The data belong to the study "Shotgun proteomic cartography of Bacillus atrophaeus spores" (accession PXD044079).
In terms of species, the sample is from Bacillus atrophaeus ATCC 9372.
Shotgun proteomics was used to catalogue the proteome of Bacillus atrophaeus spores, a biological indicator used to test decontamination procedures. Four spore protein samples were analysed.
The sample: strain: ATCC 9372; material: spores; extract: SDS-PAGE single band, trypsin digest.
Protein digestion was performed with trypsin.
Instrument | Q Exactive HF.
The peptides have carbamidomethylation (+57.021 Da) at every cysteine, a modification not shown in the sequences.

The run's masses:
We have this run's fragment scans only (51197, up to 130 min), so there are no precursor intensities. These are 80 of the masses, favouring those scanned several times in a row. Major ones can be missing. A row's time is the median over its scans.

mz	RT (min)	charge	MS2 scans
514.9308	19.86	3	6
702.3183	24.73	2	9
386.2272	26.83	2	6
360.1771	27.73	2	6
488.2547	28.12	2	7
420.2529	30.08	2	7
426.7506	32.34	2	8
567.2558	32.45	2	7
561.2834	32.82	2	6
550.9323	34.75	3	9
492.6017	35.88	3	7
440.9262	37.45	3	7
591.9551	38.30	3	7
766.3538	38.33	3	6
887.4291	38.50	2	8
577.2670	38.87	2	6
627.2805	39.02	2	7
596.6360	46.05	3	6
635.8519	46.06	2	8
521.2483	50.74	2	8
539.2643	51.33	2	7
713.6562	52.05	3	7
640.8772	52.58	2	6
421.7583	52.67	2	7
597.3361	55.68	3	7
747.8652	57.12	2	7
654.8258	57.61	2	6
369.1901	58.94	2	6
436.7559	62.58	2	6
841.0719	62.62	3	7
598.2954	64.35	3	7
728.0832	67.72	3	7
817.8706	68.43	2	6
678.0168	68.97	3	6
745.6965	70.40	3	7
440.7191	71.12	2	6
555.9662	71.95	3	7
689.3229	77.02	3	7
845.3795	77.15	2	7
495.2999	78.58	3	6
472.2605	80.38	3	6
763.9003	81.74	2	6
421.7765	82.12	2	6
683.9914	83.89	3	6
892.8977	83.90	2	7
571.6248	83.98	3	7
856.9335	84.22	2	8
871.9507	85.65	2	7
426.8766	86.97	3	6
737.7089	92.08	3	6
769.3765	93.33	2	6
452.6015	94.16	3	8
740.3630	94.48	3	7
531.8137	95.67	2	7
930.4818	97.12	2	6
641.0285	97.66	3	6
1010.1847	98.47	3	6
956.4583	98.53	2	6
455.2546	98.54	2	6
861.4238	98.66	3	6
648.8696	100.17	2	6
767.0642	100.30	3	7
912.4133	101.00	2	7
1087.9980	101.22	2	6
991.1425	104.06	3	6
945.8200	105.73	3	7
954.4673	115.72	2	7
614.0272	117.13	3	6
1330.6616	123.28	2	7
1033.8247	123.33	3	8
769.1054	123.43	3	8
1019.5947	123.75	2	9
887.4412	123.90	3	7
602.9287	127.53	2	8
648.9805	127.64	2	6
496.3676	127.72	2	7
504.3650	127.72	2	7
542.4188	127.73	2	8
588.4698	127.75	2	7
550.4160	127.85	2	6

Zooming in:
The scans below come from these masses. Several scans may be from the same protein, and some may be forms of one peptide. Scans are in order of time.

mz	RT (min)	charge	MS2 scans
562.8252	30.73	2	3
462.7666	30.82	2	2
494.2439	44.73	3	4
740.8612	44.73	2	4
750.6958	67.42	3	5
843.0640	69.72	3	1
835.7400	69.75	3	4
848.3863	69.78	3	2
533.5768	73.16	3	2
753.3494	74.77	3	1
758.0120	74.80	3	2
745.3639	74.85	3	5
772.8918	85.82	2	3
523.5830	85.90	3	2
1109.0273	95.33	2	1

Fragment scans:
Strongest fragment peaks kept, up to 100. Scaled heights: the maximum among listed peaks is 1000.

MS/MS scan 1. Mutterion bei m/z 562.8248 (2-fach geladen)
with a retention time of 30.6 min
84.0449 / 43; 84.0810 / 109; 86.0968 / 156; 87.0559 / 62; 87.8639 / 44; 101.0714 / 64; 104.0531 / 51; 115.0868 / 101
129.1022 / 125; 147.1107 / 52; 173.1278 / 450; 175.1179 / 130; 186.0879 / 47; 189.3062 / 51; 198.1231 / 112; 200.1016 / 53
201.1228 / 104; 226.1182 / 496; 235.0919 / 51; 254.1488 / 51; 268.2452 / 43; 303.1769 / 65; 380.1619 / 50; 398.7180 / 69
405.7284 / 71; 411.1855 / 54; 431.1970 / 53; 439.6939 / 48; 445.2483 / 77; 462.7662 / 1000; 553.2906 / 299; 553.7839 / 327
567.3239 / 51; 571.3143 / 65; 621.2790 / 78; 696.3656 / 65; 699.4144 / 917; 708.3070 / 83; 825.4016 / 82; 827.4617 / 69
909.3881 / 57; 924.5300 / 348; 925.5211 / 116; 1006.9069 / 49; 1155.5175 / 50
Peak assignments:
147.1107,y1 +K
699.4144,y6
827.4617,y7 +Q
924.5300,y8 +P
462.7662,y8++
201.1228,b2 +SI
129.1022,y1-H2O
405.7284,y7-NH3++
173.1278,a2
198.1231,internal PQ-CO
226.1182,internal PQ
84.0449,immonium E-H2O
84.0810,immonium K-NH3
86.0968,immonium L/I
101.0714,immonium Q
Peptide: SIPQPIRGEK 90%

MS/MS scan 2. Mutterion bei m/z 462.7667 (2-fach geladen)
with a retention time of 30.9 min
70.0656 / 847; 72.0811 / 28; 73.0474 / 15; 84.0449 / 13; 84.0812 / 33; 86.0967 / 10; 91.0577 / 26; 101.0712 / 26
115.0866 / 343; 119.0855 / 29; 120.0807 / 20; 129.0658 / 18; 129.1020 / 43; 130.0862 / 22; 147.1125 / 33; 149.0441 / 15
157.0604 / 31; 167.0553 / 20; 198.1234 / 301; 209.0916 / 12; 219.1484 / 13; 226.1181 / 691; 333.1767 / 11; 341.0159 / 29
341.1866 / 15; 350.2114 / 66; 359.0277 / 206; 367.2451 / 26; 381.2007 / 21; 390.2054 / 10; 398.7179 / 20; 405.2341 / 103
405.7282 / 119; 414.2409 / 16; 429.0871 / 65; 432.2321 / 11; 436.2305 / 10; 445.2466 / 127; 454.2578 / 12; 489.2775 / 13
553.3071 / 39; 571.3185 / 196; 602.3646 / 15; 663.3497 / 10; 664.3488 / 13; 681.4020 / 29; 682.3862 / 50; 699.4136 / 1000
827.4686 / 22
Compared with scan 1, the neutral mass is about 200.12 Da lighter. Recurring here: that scan's y1, y6 and y7.
Peak assignments:
147.1125,y1 +K
333.1767,y3 +GE
489.2775,y4 +R
602.3646,y5 +I
699.4136,y6 +P
350.2114,y6++
827.4686,y7 +Q
414.2409,y7++
226.1181,b2 +PQ
129.1020,y1-H2O
130.0862,y1-NH3
681.4020,y6-H2O
682.3862,y6-NH3
405.2341,y7-H2O++
405.7282,y7-NH3++
209.0916,b2-NH3
381.2007,b7-NH3++
198.1234,a2
454.2578,p-NH3++
367.2451,internal PIR
553.3071,internal PIRGE
70.0656,immonium P
84.0449,immonium E-H2O
84.0812,immonium K-NH3
86.0967,immonium L/I
101.0712,immonium Q
Peptide: PQPIRGEK 99%

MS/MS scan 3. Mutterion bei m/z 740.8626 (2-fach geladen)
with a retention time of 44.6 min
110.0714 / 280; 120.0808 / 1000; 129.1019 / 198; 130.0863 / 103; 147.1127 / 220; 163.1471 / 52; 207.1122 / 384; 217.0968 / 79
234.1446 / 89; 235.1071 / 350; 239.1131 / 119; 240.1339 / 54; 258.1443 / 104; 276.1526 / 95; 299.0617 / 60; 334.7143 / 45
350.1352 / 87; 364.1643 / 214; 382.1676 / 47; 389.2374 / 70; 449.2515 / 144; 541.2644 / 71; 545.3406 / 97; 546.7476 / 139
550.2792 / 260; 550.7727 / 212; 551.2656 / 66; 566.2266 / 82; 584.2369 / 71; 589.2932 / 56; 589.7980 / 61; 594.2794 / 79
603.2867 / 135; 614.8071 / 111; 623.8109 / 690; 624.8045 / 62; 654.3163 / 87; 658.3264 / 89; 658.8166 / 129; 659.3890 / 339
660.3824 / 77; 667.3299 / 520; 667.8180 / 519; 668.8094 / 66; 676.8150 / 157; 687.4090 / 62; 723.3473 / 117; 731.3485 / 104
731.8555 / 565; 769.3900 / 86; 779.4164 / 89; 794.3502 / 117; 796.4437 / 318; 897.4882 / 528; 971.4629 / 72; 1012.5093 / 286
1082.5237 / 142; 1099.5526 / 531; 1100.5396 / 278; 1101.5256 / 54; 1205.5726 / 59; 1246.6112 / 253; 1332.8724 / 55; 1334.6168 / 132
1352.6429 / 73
Peak assignments:
147.1127,y1 +K
276.1526,y2 +E
389.2374,y3 +L
545.3406,y4 +R
659.3890,y5 +N
796.4437,y6 +H
897.4882,y7 +T
449.2515,y7++
1012.5093,y8 +D
1099.5526,y9 +S
550.2792,y9++
1246.6112,y10 +F
623.8109,y10++
667.3299,y11++ +S
235.1071,b2 +FS
584.2369,b5 +FSD
546.7476,b9++
1205.5726,b10 +L
603.2867,b10++
1334.6168,b11 +E
667.8180,b11++
129.1019,y1-H2O
130.0863,y1-NH3
258.1443,y2-H2O
779.4164,y6-NH3
1082.5237,y9-NH3
541.2644,y9-H2O++
614.8071,y10-H2O++
658.3264,y11-H2O++
217.0968,b2-H2O
364.1643,b3-H2O
566.2266,b5-H2O
594.2794,b10-H2O++
658.8166,b11-H2O++
207.1122,a2
731.8555,p-H2O++
239.1131,internal TH
350.1352,internal FSD
110.0714,immonium H
120.0808,immonium F
Peptide: FSFSDTHNRLEK 99%

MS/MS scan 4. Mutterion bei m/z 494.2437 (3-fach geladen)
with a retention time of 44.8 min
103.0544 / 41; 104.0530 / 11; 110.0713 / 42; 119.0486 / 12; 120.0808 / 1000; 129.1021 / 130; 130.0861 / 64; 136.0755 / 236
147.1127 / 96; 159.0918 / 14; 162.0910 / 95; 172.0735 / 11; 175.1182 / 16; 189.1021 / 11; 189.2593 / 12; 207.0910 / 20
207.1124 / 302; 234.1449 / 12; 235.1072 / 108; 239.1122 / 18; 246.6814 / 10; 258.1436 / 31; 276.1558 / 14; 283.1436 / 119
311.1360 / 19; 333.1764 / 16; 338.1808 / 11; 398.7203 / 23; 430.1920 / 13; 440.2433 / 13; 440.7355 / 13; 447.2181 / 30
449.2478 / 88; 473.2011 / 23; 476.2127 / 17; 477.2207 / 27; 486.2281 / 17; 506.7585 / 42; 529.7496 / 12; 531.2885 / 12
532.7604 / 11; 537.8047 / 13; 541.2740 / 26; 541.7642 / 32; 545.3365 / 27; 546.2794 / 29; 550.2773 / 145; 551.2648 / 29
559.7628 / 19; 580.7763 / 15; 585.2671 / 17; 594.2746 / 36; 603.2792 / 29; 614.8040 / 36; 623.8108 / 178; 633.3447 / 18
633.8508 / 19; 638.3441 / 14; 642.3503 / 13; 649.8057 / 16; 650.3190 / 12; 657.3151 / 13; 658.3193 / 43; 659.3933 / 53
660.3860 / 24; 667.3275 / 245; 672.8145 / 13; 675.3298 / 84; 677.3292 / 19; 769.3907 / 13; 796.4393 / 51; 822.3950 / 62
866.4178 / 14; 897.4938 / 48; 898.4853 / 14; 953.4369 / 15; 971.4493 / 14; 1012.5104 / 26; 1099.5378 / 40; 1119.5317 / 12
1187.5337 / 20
Same neutral mass as scan 3, in a different charge state and at about the same time. The peaks in common include scan 3's y6, y7, y7++, y8, y9, y9++, y10++ and y11++.
Peak assignments:
147.1127,y1 +K
276.1558,y2 +E
545.3365,y4 +RL
659.3933,y5 +N
796.4393,y6 +H
398.7203,y6++
897.4938,y7 +T
449.2478,y7++
1012.5104,y8 +D
506.7585,y8++
1099.5378,y9 +S
550.2773,y9++
623.8108,y10++ +F
667.3275,y11++ +S
235.1072,b2 +FS
603.2792,b10++
129.1021,y1-H2O
130.0861,y1-NH3
258.1436,y2-H2O
642.3503,y5-NH3
440.2433,y7-H2O++
440.7355,y7-NH3++
541.2740,y9-H2O++
541.7642,y9-NH3++
614.8040,y10-H2O++
658.3193,y11-H2O++
594.2746,b10-H2O++
207.1124,a2
239.1122,internal TH
110.0713,immonium H
120.0808,immonium F
Peptide: FSFSDTHNRLEK 99%

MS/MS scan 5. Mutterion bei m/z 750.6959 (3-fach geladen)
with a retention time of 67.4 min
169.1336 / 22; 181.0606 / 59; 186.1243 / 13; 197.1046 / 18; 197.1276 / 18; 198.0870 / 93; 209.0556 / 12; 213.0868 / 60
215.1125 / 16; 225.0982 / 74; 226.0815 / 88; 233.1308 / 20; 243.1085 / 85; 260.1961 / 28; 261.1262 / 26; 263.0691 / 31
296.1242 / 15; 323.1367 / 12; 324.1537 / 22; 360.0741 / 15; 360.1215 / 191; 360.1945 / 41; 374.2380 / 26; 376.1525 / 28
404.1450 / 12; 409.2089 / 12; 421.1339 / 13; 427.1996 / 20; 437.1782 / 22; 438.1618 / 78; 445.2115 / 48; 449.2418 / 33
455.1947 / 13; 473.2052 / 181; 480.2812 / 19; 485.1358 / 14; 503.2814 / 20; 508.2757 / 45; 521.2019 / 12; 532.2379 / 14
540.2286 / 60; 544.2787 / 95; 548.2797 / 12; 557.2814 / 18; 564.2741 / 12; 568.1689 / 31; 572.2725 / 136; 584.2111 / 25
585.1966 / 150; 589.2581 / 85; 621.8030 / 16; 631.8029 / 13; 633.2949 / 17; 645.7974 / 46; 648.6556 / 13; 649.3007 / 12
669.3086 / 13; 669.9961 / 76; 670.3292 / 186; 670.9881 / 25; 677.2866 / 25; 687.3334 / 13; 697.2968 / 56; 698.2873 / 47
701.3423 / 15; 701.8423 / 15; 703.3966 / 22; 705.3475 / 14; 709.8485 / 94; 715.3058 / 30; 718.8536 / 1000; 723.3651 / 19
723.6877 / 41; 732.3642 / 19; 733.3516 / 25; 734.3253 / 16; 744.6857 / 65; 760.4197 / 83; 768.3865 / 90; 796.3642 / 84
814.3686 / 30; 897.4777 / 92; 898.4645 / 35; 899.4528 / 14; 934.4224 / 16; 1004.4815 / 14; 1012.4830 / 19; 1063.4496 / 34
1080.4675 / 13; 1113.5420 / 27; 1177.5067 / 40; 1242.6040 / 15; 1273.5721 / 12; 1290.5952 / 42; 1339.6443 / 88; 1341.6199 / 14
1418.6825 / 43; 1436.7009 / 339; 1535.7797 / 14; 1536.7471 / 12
Peak assignments:
260.1961,y2 +LK
374.2380,y3 +N
503.2814,y4 +E
703.3966,y6 +TV
760.4197,y7 +G
897.4777,y8 +H
449.2418,y8++
1113.5420,y10 +TD
557.2814,y10++
1242.6040,y11 +E
621.8030,y11++
1339.6443,y12 +P
670.3292,y12++
1436.7009,y13 +P
718.8536,y13++
1535.7797,y14 +V
768.3865,y14++
1004.4815,y18++
669.9961,y18+++
243.1085,b2 +QN
455.1947,b4 +PD
715.3058,b6 +M[Oxidation]L
814.3686,b7 +V
548.2797,y10-H2O++
1418.6825,y13-H2O
709.8485,y13-H2O++
225.0982,b2-H2O
226.0815,b2-NH3
323.1367,b3-NH3
437.1782,b4-H2O
438.1618,b4-NH3
584.2111,b5-H2O
585.1966,b5-NH3
697.2968,b6-H2O
698.2873,b6-NH3
796.3642,b7-H2O
215.1125,a2
744.6857,p-H2O+++
169.1336,internal VP-CO
197.1276,internal VP
213.0868,internal PD
233.1308,internal M[Oxidation]L-CO
261.1262,internal M[Oxidation]L
263.0691,internal DM[Oxidation]
324.1537,internal PPE
360.1215,internal PDM[Oxidation]
360.1945,internal M[Oxidation]LV
376.1525,internal DM[Oxidation]L
473.2052,internal PDM[Oxidation]L
540.2286,internal PPETD
572.2725,internal PDM[Oxidation]LV
677.2866,internal PPETDH
Peptide: QNPDM[Oxidation]LVPPETDHGTVENLK 99%

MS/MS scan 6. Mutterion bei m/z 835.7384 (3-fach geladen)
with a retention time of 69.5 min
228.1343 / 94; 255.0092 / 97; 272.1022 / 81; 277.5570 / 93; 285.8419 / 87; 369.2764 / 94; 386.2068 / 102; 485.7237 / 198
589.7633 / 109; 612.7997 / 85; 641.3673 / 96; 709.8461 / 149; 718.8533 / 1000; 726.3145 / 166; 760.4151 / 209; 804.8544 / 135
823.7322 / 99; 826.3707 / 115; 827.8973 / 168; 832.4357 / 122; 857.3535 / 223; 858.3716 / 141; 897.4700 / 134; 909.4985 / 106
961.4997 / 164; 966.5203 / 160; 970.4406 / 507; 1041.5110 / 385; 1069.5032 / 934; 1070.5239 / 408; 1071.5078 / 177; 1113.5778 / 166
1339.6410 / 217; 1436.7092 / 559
Against scan 5, the neutral mass is about 255.13 Da heavier. Recurring here: scan 5's y7, y8, y12, y13 and y13++. Moved by the same mass: that scan's b6 to 970.4406 (b8 here), b7 to 1069.5032 (b9 here).
Peak assignments:
760.4151,y7
897.4700,y8 +H
1339.6410,y12
1436.7092,y13 +P
718.8533,y13++
726.3145,b6
857.3535,b7 +M
970.4406,b8 +L
485.7237,b8++
1069.5032,b9 +V
804.8544,b14++
612.7997,y11-H2O++
709.8461,y13-H2O++
1041.5110,a9
228.1343,internal NL
Peptide: DRQNPDMLVPPETDHGTVENLK 90%

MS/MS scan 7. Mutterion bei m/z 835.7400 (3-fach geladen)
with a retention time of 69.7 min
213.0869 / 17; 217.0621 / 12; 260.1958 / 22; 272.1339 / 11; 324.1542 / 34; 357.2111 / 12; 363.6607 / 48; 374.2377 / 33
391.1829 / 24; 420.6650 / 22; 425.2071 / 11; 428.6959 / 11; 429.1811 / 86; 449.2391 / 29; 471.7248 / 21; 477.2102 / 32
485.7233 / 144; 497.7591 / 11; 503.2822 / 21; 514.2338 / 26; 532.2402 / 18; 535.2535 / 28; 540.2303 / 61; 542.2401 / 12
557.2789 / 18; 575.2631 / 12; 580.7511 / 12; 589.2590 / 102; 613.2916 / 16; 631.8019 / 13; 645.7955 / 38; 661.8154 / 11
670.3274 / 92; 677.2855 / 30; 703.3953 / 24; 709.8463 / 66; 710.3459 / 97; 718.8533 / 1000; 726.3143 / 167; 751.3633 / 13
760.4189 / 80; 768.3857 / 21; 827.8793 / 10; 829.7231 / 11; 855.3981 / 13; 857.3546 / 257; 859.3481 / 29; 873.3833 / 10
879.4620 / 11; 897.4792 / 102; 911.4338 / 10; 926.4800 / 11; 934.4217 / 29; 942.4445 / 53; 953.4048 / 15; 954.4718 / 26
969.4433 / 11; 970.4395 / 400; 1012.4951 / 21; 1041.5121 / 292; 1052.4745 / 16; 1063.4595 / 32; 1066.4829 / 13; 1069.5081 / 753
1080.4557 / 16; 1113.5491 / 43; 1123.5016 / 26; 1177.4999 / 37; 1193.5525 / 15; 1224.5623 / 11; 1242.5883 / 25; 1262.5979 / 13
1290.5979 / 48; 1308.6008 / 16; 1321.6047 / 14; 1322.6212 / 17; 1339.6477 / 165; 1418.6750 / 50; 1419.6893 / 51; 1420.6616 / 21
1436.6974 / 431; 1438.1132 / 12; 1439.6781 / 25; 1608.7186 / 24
The same precursor as scan 6 and at about the same time. Shared peaks include scan 6's b8, b8++, b9, y7, y8, y12, y13 and y13++.
Peak assignments:
260.1958,y2 +LK
374.2377,y3 +N
503.2822,y4 +E
703.3953,y6 +TV
760.4189,y7 +G
897.4792,y8 +H
449.2391,y8++
1012.4951,y9 +D
1113.5491,y10 +T
557.2789,y10++
1242.5883,y11 +E
1339.6477,y12 +P
670.3274,y12++
1436.6974,y13 +P
718.8533,y13++
768.3857,y14++ +V
272.1339,b2 +DR
514.2338,b4 +QN
726.3143,b6 +PD
363.6607,b6++
857.3546,b7 +M
429.1811,b7++
970.4395,b8 +L
485.7233,b8++
1069.5081,b9 +V
535.2535,b9++
1608.7186,b14
1066.4829,b19++
1123.5016,b20++ +N
357.2111,y3-NH3
879.4620,y8-H2O
613.2916,y11-NH3++
1322.6212,y12-NH3
661.8154,y12-NH3++
1418.6750,y13-H2O
1419.6893,y13-NH3
709.8463,y13-H2O++
710.3459,y13-NH3++
420.6650,b7-NH3++
953.4048,b8-NH3
477.2102,b8-NH3++
1052.4745,b9-NH3
575.2631,b10-NH3++
942.4445,a8
1041.5121,a9
829.7231,p-H2O+++
213.0869,internal PD
324.1542,internal PPE
540.2303,internal PPETD
677.2855,internal PPETDH
Peptide: DRQNPDMLVPPETDHGTVENLK 99%

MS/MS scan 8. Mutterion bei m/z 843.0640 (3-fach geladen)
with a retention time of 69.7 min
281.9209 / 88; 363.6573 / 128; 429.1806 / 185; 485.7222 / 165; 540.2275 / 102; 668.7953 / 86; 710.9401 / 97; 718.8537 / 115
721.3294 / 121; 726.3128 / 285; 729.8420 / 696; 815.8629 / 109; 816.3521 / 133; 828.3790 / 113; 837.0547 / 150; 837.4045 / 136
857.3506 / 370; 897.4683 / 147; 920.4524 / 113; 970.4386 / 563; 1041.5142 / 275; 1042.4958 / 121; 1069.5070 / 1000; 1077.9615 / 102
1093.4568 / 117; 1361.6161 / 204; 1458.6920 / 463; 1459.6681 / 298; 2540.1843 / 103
Peak assignments:
897.4683,y8
1361.6161,y12
1458.6920,y13 +P
729.8420,y13++
726.3128,b6
363.6573,b6++
857.3506,b7 +M
429.1806,b7++
970.4386,b8 +L
485.7222,b8++
1069.5070,b9 +V
815.8629,b14++
721.3294,y13-NH3++
1041.5142,a9
837.0547,p-H2O+++
Peptide: DRQNPDMLVPPETDHGTVENLK plus a sodium ion in place of a proton (+21.982 Da), site not determined 40%

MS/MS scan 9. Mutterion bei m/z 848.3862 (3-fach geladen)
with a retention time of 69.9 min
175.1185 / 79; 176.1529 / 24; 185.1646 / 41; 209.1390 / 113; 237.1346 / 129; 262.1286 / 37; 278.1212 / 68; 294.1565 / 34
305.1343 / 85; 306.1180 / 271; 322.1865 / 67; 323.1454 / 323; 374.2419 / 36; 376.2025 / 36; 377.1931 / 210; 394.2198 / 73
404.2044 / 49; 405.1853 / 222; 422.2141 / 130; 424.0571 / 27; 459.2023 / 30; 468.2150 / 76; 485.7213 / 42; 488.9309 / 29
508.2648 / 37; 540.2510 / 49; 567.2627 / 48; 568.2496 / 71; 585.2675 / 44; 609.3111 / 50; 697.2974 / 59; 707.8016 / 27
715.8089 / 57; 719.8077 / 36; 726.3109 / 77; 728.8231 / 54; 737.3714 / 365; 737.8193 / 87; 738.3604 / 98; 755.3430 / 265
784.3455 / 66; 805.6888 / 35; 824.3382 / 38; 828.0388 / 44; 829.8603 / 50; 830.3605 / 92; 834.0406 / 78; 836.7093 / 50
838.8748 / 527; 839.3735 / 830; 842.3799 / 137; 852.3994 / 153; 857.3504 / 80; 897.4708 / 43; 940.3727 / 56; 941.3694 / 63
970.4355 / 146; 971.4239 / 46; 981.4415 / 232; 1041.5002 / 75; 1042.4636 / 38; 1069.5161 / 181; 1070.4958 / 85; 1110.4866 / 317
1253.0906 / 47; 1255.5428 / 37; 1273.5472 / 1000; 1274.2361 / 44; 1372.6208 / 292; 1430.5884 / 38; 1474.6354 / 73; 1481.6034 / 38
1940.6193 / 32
Peak assignments:
374.2419,y3 +NLK
897.4708,y8
1474.6354,y13
737.8193,y13++
726.3109,b6
857.3504,b7 +M
970.4355,b8 +L
485.7213,b8++
1069.5161,b9 +V
1430.5884,b12 +PPE[Cation:Ca]
715.8089,b12++
728.8231,y13-H2O++
1041.5002,a9
842.3799,p-H2O+++
Peptide: DRQNPDMLVPPETDHGTVENLK + a calcium ion in place of two protons (+37.947 Da) (site open) 40%

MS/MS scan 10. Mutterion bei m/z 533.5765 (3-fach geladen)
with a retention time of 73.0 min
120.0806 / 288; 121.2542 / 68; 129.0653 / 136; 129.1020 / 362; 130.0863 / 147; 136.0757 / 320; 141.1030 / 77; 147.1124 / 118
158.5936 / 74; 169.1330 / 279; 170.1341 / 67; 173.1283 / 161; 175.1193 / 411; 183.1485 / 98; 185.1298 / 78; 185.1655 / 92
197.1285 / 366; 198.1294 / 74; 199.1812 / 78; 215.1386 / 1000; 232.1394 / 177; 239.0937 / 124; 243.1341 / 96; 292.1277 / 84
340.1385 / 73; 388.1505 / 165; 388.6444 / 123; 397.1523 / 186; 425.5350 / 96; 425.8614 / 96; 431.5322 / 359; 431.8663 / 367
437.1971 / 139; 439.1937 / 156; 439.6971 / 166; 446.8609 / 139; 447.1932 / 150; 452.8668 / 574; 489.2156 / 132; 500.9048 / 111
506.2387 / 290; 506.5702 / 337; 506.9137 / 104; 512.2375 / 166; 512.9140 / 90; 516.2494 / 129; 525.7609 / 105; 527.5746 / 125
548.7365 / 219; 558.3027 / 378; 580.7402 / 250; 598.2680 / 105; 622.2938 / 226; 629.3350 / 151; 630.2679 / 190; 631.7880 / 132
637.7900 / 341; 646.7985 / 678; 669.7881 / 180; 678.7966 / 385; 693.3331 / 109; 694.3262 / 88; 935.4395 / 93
Peak assignments:
175.1193,y1 +R
622.2938,y5
693.3331,y6 +A
580.7402,y10++
630.2679,y11++ +V
678.7966,y12++ +P
452.8668,y12+++
243.1341,b2 +EL
629.3350,y6-CH4SO
548.7365,y10-CH4SO++
598.2680,y11-CH4SO++
646.7985,y12-CH4SO++
669.7881,y12-H2O++
215.1386,a2
527.5746,p-H2O+++
Peptide: ELPVSDNIASVNM[Oxidation]R with a calcium ion in place of two protons (+37.947 Da); the site is not settled 40%

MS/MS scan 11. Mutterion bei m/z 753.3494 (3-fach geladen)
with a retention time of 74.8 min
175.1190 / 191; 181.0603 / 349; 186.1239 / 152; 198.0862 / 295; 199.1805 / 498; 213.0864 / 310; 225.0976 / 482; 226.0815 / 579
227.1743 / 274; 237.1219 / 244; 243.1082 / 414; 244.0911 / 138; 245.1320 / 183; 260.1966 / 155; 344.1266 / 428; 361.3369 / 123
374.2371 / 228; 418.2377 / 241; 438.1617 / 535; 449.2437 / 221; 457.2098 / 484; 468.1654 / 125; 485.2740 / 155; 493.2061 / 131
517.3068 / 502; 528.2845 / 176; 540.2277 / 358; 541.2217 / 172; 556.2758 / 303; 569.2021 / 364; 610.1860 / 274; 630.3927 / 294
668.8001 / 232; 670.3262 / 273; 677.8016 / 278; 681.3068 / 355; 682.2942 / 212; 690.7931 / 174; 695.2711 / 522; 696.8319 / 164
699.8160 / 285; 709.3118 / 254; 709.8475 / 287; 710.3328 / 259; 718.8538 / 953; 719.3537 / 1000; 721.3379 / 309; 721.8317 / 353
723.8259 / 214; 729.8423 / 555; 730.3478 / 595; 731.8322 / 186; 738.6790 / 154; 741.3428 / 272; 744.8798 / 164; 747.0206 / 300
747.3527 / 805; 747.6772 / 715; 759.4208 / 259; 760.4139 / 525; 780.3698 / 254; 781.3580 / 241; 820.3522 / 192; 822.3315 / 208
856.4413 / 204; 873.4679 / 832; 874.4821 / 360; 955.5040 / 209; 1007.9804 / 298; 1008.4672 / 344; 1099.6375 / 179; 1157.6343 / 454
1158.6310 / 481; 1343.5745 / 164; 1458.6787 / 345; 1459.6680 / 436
Peak assignments:
260.1966,y2 +LK
374.2371,y3 +N
760.4139,y7
449.2437,y8++ +H
670.3262,y12++
718.8538,y13++ +P
1008.4672,y18++
243.1082,b2 +QN
610.1860,b5 +PD[Cation:Al]M
822.3315,b7 +LV
485.2740,y4-H2O
709.8475,y13-H2O++
710.3328,y13-NH3++
225.0976,b2-H2O
226.0815,b2-NH3
747.3527,p-H2O+++
747.6772,p-NH3+++
540.2277,internal PPETD
719.3537,y13++ 13C
Peptide: QNPDMLVPPETDHGTVENLK, carrying an aluminium ion in place of three protons (+23.958 Da) at an undetermined site 40%

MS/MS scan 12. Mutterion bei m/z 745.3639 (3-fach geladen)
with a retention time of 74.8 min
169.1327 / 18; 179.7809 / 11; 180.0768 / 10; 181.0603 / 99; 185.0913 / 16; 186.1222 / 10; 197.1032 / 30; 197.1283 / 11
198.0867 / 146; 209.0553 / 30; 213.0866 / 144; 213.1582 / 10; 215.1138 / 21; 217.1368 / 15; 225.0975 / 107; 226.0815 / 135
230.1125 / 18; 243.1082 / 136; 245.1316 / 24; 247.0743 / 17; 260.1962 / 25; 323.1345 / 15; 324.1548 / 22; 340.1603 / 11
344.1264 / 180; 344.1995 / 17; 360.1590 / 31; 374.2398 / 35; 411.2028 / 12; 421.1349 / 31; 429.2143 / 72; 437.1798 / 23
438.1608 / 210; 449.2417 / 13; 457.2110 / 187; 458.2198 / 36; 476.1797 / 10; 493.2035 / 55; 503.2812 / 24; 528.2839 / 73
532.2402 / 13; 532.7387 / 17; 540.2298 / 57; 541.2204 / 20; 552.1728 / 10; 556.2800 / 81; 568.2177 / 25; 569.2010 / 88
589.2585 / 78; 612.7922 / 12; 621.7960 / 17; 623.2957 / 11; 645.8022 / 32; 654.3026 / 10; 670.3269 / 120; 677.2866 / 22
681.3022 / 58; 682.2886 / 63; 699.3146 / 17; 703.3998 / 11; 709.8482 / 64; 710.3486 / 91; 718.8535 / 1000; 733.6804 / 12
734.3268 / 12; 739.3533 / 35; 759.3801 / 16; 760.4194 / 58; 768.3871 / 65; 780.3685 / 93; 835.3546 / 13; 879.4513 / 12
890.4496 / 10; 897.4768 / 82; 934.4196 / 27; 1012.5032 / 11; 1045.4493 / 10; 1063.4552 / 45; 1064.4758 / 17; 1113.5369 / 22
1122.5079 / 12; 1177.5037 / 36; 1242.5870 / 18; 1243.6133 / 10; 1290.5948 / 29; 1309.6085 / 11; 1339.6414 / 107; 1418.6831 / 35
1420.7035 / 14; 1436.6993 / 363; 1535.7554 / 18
Relative to scan 5, this peptide measures about 16.00 Da lighter. Shared peaks include that scan's y11, y11++, y12, y12++, y13, y13++, y14 and y14++. Shifted by that mass: scan 5's b6 to 699.3146.
Peak assignments:
260.1962,y2 +LK
374.2398,y3 +N
503.2812,y4 +E
703.3998,y6 +TV
760.4194,y7 +G
897.4768,y8 +H
449.2417,y8++
1012.5032,y9 +D
1242.5870,y11 +ET
621.7960,y11++
1339.6414,y12 +P
670.3269,y12++
1436.6993,y13 +P
718.8535,y13++
1535.7554,y14 +V
768.3871,y14++
890.4496,y16++ +ML
243.1082,b2 +QN
340.1603,b3 +P
699.3146,b6 +DML
612.7922,y11-H2O++
1418.6831,y13-H2O
709.8482,y13-H2O++
759.3801,y14-H2O++
225.0975,b2-H2O
226.0815,b2-NH3
323.1345,b3-NH3
437.1798,b4-H2O
438.1608,b4-NH3
568.2177,b5-H2O
569.2010,b5-NH3
681.3022,b6-H2O
682.2886,b6-NH3
780.3685,b7-H2O
215.1138,a2
739.3533,p-H2O+++
169.1327,internal VP-CO
185.0913,internal PD-CO
197.1283,internal VP
213.0866,internal PD
213.1582,internal LV
217.1368,internal ML-CO
245.1316,internal ML
247.0743,internal DM
324.1548,internal PPE
344.1264,internal PDM
344.1995,internal MLV
360.1590,internal DML
457.2110,internal PDML
540.2298,internal PPETD
556.2800,internal PDMLV
677.2866,internal PPETDH
710.3486,y13-H2O++ 13C
Peptide: QNPDMLVPPETDHGTVENLK 99%

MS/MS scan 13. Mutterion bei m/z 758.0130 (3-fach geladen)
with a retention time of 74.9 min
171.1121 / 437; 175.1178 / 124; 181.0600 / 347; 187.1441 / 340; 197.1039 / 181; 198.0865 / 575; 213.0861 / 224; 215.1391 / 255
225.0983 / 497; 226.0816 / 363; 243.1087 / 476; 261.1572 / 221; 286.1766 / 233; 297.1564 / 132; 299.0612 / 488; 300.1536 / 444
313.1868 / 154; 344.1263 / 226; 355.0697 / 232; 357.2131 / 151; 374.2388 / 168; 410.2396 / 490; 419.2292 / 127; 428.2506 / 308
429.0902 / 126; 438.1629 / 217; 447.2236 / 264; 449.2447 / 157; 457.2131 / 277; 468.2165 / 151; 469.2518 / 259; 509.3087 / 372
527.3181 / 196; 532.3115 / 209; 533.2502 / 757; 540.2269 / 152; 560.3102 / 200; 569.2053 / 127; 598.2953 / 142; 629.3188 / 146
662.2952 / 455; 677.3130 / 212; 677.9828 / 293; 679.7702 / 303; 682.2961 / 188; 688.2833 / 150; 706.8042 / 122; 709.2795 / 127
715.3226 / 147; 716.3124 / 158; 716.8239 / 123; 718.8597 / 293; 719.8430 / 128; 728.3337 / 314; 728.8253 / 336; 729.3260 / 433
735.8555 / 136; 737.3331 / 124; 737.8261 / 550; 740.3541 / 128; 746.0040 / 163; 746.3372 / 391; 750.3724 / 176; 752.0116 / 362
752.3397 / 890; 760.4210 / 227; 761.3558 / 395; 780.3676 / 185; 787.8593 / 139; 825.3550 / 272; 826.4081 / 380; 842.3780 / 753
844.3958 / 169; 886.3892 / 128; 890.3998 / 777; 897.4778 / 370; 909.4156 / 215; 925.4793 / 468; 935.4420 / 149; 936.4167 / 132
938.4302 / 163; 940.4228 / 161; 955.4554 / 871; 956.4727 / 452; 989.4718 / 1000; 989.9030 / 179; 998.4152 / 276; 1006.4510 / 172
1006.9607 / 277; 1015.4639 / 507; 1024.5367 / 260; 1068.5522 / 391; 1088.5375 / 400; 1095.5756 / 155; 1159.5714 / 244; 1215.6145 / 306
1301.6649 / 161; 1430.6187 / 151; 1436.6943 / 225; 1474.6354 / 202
Peak assignments:
374.2388,y3 +NLK
760.4210,y7
897.4778,y8 +H
449.2447,y8++
1474.6354,y13
737.8261,y13++
909.4156,y16++ +MLV
1015.4639,y18++ +PD
677.3130,y18+++
715.3226,y19+++ +N
243.1087,b2 +QN
357.2131,y3-NH3
728.8253,y13-H2O++
1006.4510,y18-H2O++
1006.9607,y18-NH3++
225.0983,b2-H2O
226.0816,b2-NH3
438.1629,b4-NH3
569.2053,b5-NH3
780.3676,b7-H2O
998.4152,b18-NH3++
752.0116,p-H2O+++
752.3397,p-NH3+++
344.1263,internal PDM
457.2131,internal PDML
729.3260,y13-H2O++ 13C
Peptide: QNPDMLVPPETDHGTVENLK + a calcium ion in place of two protons (+37.947 Da) (site open) 40%

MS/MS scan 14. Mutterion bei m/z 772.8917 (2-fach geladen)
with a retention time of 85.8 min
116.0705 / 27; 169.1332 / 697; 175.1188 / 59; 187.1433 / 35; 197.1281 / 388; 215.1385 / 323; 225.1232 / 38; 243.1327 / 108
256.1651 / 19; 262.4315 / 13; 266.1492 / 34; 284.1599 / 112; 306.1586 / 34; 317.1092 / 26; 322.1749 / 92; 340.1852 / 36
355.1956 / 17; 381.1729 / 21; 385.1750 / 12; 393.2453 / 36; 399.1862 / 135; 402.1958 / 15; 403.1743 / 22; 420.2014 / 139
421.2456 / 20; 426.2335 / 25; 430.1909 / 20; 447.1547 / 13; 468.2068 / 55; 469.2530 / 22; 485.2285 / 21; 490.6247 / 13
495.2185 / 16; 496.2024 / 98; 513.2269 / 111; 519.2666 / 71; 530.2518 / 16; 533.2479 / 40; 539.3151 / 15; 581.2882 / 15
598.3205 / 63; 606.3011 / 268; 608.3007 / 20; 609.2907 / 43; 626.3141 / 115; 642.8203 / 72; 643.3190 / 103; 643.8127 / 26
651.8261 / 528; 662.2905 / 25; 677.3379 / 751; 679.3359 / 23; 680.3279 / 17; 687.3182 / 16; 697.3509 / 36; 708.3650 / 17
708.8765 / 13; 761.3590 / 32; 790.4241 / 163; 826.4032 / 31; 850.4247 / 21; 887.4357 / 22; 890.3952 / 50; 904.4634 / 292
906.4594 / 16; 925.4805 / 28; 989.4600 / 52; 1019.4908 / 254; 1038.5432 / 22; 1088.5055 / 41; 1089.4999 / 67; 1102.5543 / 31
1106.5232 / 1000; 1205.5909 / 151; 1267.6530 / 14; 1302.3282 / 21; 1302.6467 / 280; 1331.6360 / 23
Peak assignments:
175.1188,y1 +R
306.1586,y2 +M
420.2014,y3 +N
519.2666,y4 +V
606.3011,y5 +S
677.3379,y6 +A
790.4241,y7 +I
904.4634,y8 +N
1019.4908,y9 +D
1106.5232,y10 +S
1205.5909,y11 +V
1302.6467,y12 +P
651.8261,y12++
708.3650,y13++ +L
243.1327,b2 +EL
340.1852,b3 +P
403.1743,y3-NH3
887.4357,y8-NH3
1088.5055,y10-H2O
1089.4999,y10-NH3
642.8203,y12-H2O++
225.1232,b2-H2O
322.1749,b3-H2O
421.2456,b4-H2O
850.4247,b8-H2O
215.1385,a2
169.1332,internal PV-CO
197.1281,internal PV
266.1492,internal PVS-H2O
284.1599,internal PVS
317.1092,internal SDN
399.1862,internal PVSD
430.1909,internal SDNI
513.2269,internal PVSDN
626.3141,internal PVSDNI
643.3190,y12-H2O++ 13C
Peptide: ELPVSDNIASVNMR 99%
Probably co-isolated: TIASALVEVEPGGM[Oxidation]R (2+, m/z 773.40): y5 533.2479, y6 662.2905, y7 761.3590, y8 890.3952, y10 1102.5543

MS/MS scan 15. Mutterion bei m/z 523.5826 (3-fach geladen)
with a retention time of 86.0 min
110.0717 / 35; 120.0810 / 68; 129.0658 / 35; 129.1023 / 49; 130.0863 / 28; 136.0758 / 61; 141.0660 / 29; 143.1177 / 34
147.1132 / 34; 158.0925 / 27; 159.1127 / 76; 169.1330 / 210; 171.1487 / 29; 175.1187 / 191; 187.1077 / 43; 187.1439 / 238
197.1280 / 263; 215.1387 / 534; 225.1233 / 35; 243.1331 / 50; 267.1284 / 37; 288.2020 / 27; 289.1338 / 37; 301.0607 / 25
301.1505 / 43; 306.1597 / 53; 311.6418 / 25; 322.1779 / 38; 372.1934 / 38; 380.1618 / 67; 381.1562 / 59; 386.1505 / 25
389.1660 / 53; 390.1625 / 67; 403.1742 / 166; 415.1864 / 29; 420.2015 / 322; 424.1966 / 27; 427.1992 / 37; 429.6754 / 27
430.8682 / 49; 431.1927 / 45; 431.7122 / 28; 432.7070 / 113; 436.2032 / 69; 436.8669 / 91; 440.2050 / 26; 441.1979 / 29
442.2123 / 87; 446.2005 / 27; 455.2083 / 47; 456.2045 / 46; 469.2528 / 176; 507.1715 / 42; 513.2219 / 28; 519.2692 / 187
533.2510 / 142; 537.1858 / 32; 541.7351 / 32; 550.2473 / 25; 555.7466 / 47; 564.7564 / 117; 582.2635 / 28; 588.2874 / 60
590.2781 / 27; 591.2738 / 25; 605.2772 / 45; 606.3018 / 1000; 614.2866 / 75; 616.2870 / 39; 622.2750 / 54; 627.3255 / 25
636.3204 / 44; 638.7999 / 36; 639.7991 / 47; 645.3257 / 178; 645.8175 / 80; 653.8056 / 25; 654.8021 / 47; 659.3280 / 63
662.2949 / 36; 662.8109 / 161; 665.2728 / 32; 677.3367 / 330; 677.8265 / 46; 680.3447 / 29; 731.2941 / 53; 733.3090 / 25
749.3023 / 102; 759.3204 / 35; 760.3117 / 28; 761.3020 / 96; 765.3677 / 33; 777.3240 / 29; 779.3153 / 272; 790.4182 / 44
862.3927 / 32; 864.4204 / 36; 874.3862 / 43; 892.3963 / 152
Relative to scan 14, the neutral mass is about 23.96 Da heavier. Shared peaks include scan 14's b2, y1, y2, y3, y4, y5, y6 and y7.
Peak assignments:
175.1187,y1 +R
306.1597,y2 +M
420.2015,y3 +N
519.2692,y4 +V
606.3018,y5 +S
677.3367,y6 +A
790.4182,y7 +I
243.1331,b2 +EL
665.2728,b6
779.3153,b7 +N
892.3963,b8 +I
158.0925,y1-NH3
289.1338,y2-NH3
403.1742,y3-NH3
588.2874,y5-H2O
659.3280,y6-H2O
513.2219,y9-H2O++
654.8021,y12-H2O++
225.1233,b2-H2O
322.1779,b3-H2O
761.3020,b7-H2O
874.3862,b8-H2O
215.1387,a2
159.1127,internal VS-CO
169.1330,internal PV-CO
187.1077,internal VS
197.1280,internal PV
301.1505,internal SVN
537.1858,internal PVSD[Cation:Al]N
Peptide: ELPVSDNIASVNMR and an aluminium ion in place of three protons (+23.958 Da), position not fixed by the fragments 90%

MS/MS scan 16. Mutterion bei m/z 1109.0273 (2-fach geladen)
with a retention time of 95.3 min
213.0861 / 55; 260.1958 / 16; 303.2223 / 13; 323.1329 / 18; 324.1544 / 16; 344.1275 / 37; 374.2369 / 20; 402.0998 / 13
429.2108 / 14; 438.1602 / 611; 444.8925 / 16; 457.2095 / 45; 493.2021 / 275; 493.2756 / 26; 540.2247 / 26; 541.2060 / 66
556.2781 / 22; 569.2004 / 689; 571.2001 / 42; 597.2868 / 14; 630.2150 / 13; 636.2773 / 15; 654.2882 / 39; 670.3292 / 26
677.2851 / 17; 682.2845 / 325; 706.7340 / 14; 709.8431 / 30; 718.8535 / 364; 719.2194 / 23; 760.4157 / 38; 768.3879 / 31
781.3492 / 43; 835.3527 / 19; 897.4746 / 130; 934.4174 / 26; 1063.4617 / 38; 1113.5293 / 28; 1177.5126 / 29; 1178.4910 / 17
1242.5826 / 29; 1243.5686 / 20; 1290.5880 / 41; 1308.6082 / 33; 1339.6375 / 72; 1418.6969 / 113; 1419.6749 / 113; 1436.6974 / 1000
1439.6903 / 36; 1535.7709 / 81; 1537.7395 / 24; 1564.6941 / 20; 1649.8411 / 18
Relative to scan 12, this peptide measures about 17.03 Da lighter. The peaks in common include scan 12's y8, y11, y12, y12++, y13, y13++, y14 and y14++. Shifted by that mass: scan 12's b3 to 323.1329, b6 to 682.2845.
Peak assignments:
260.1958,y2 +LK
374.2369,y3 +N
760.4157,y7
897.4746,y8 +H
1242.5826,y11 +ETD
1339.6375,y12 +P
670.3292,y12++
1436.6974,y13 +P
718.8535,y13++
1535.7709,y14 +V
768.3879,y14++
323.1329,b3 +[Gln->pyro-Glu]-QNP
438.1602,b4 +D
569.2004,b5 +M
682.2845,b6 +L
781.3492,b7 +V
1418.6969,y13-H2O
1419.6749,y13-NH3
709.8431,y13-H2O++
541.2060,a5
654.2882,a6
213.0861,internal PD
324.1544,internal PPE
344.1275,internal PDM
457.2095,internal PDML
540.2247,internal PPETD
556.2781,internal PDMLV
677.2851,internal PPETDH
Peptide: [Gln->pyro-Glu]-QNPDMLVPPETDHGTVENLK 99%

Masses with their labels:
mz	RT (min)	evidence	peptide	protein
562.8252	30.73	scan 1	SIPQPIRGEK	Oxalate decarboxylase (A0ABN3ZFJ5)
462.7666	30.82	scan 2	PQPIRGEK	Oxalate decarboxylase (A0ABN3ZFJ5)
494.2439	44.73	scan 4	FSFSDTHNRLEK	Oxalate decarboxylase (A0ABN3ZFJ5)
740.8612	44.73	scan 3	FSFSDTHNRLEK	Oxalate decarboxylase (A0ABN3ZFJ5)
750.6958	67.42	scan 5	QNPDM[Oxidation]LVPPETDHGTVENLK	Oxalate decarboxylase (A0ABN3ZFJ5)
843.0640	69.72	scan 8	DRQNPDMLVPPETDHGTVENLK with a sodium ion in place of a proton (+21.982 Da); the site is not settled (only a guess)	Oxalate decarboxylase (A0ABN3ZFJ5), if the peptide is right
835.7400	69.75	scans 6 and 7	DRQNPDMLVPPETDHGTVENLK	Oxalate decarboxylase (A0ABN3ZFJ5)
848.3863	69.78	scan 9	DRQNPDMLVPPETDHGTVENLK with a calcium ion in place of two protons (+37.947 Da) (unlocalised) (only a guess)	Oxalate decarboxylase (A0ABN3ZFJ5), if the peptide is right
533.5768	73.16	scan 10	ELPVSDNIASVNM[Oxidation]R plus a calcium ion in place of two protons (+37.947 Da), site not determined (only a guess)	Oxalate decarboxylase (A0ABN3ZFJ5), if the peptide is right
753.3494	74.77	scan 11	QNPDMLVPPETDHGTVENLK with an aluminium ion in place of three protons (+23.958 Da); the site is not settled (only a guess)	Oxalate decarboxylase (A0ABN3ZFJ5), if the peptide is right
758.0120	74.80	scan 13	QNPDMLVPPETDHGTVENLK with a calcium ion in place of two protons (+37.947 Da) (unlocalised) (only a guess)	Oxalate decarboxylase (A0ABN3ZFJ5), if the peptide is right
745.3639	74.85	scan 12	QNPDMLVPPETDHGTVENLK	Oxalate decarboxylase (A0ABN3ZFJ5)
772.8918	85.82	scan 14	ELPVSDNIASVNMR	Oxalate decarboxylase (A0ABN3ZFJ5)
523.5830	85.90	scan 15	ELPVSDNIASVNMR, carrying an aluminium ion in place of three protons (+23.958 Da) at an undetermined site	Oxalate decarboxylase (A0ABN3ZFJ5)
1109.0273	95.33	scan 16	[Gln->pyro-Glu]-QNPDMLVPPETDHGTVENLK	Oxalate decarboxylase (A0ABN3ZFJ5)

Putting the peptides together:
- Scans 1, 2, 3, 4, 5, 6, 7, 12, 14, 15 and 16: 6 peptides of Oxalate decarboxylase (BATR1942_14555, A0ABN3ZFJ5). These scans cover residues 6-15, 28-61 and 72-85 of its 385 residues. Scans 8, 9, 10, 11 and 13 may belong here too.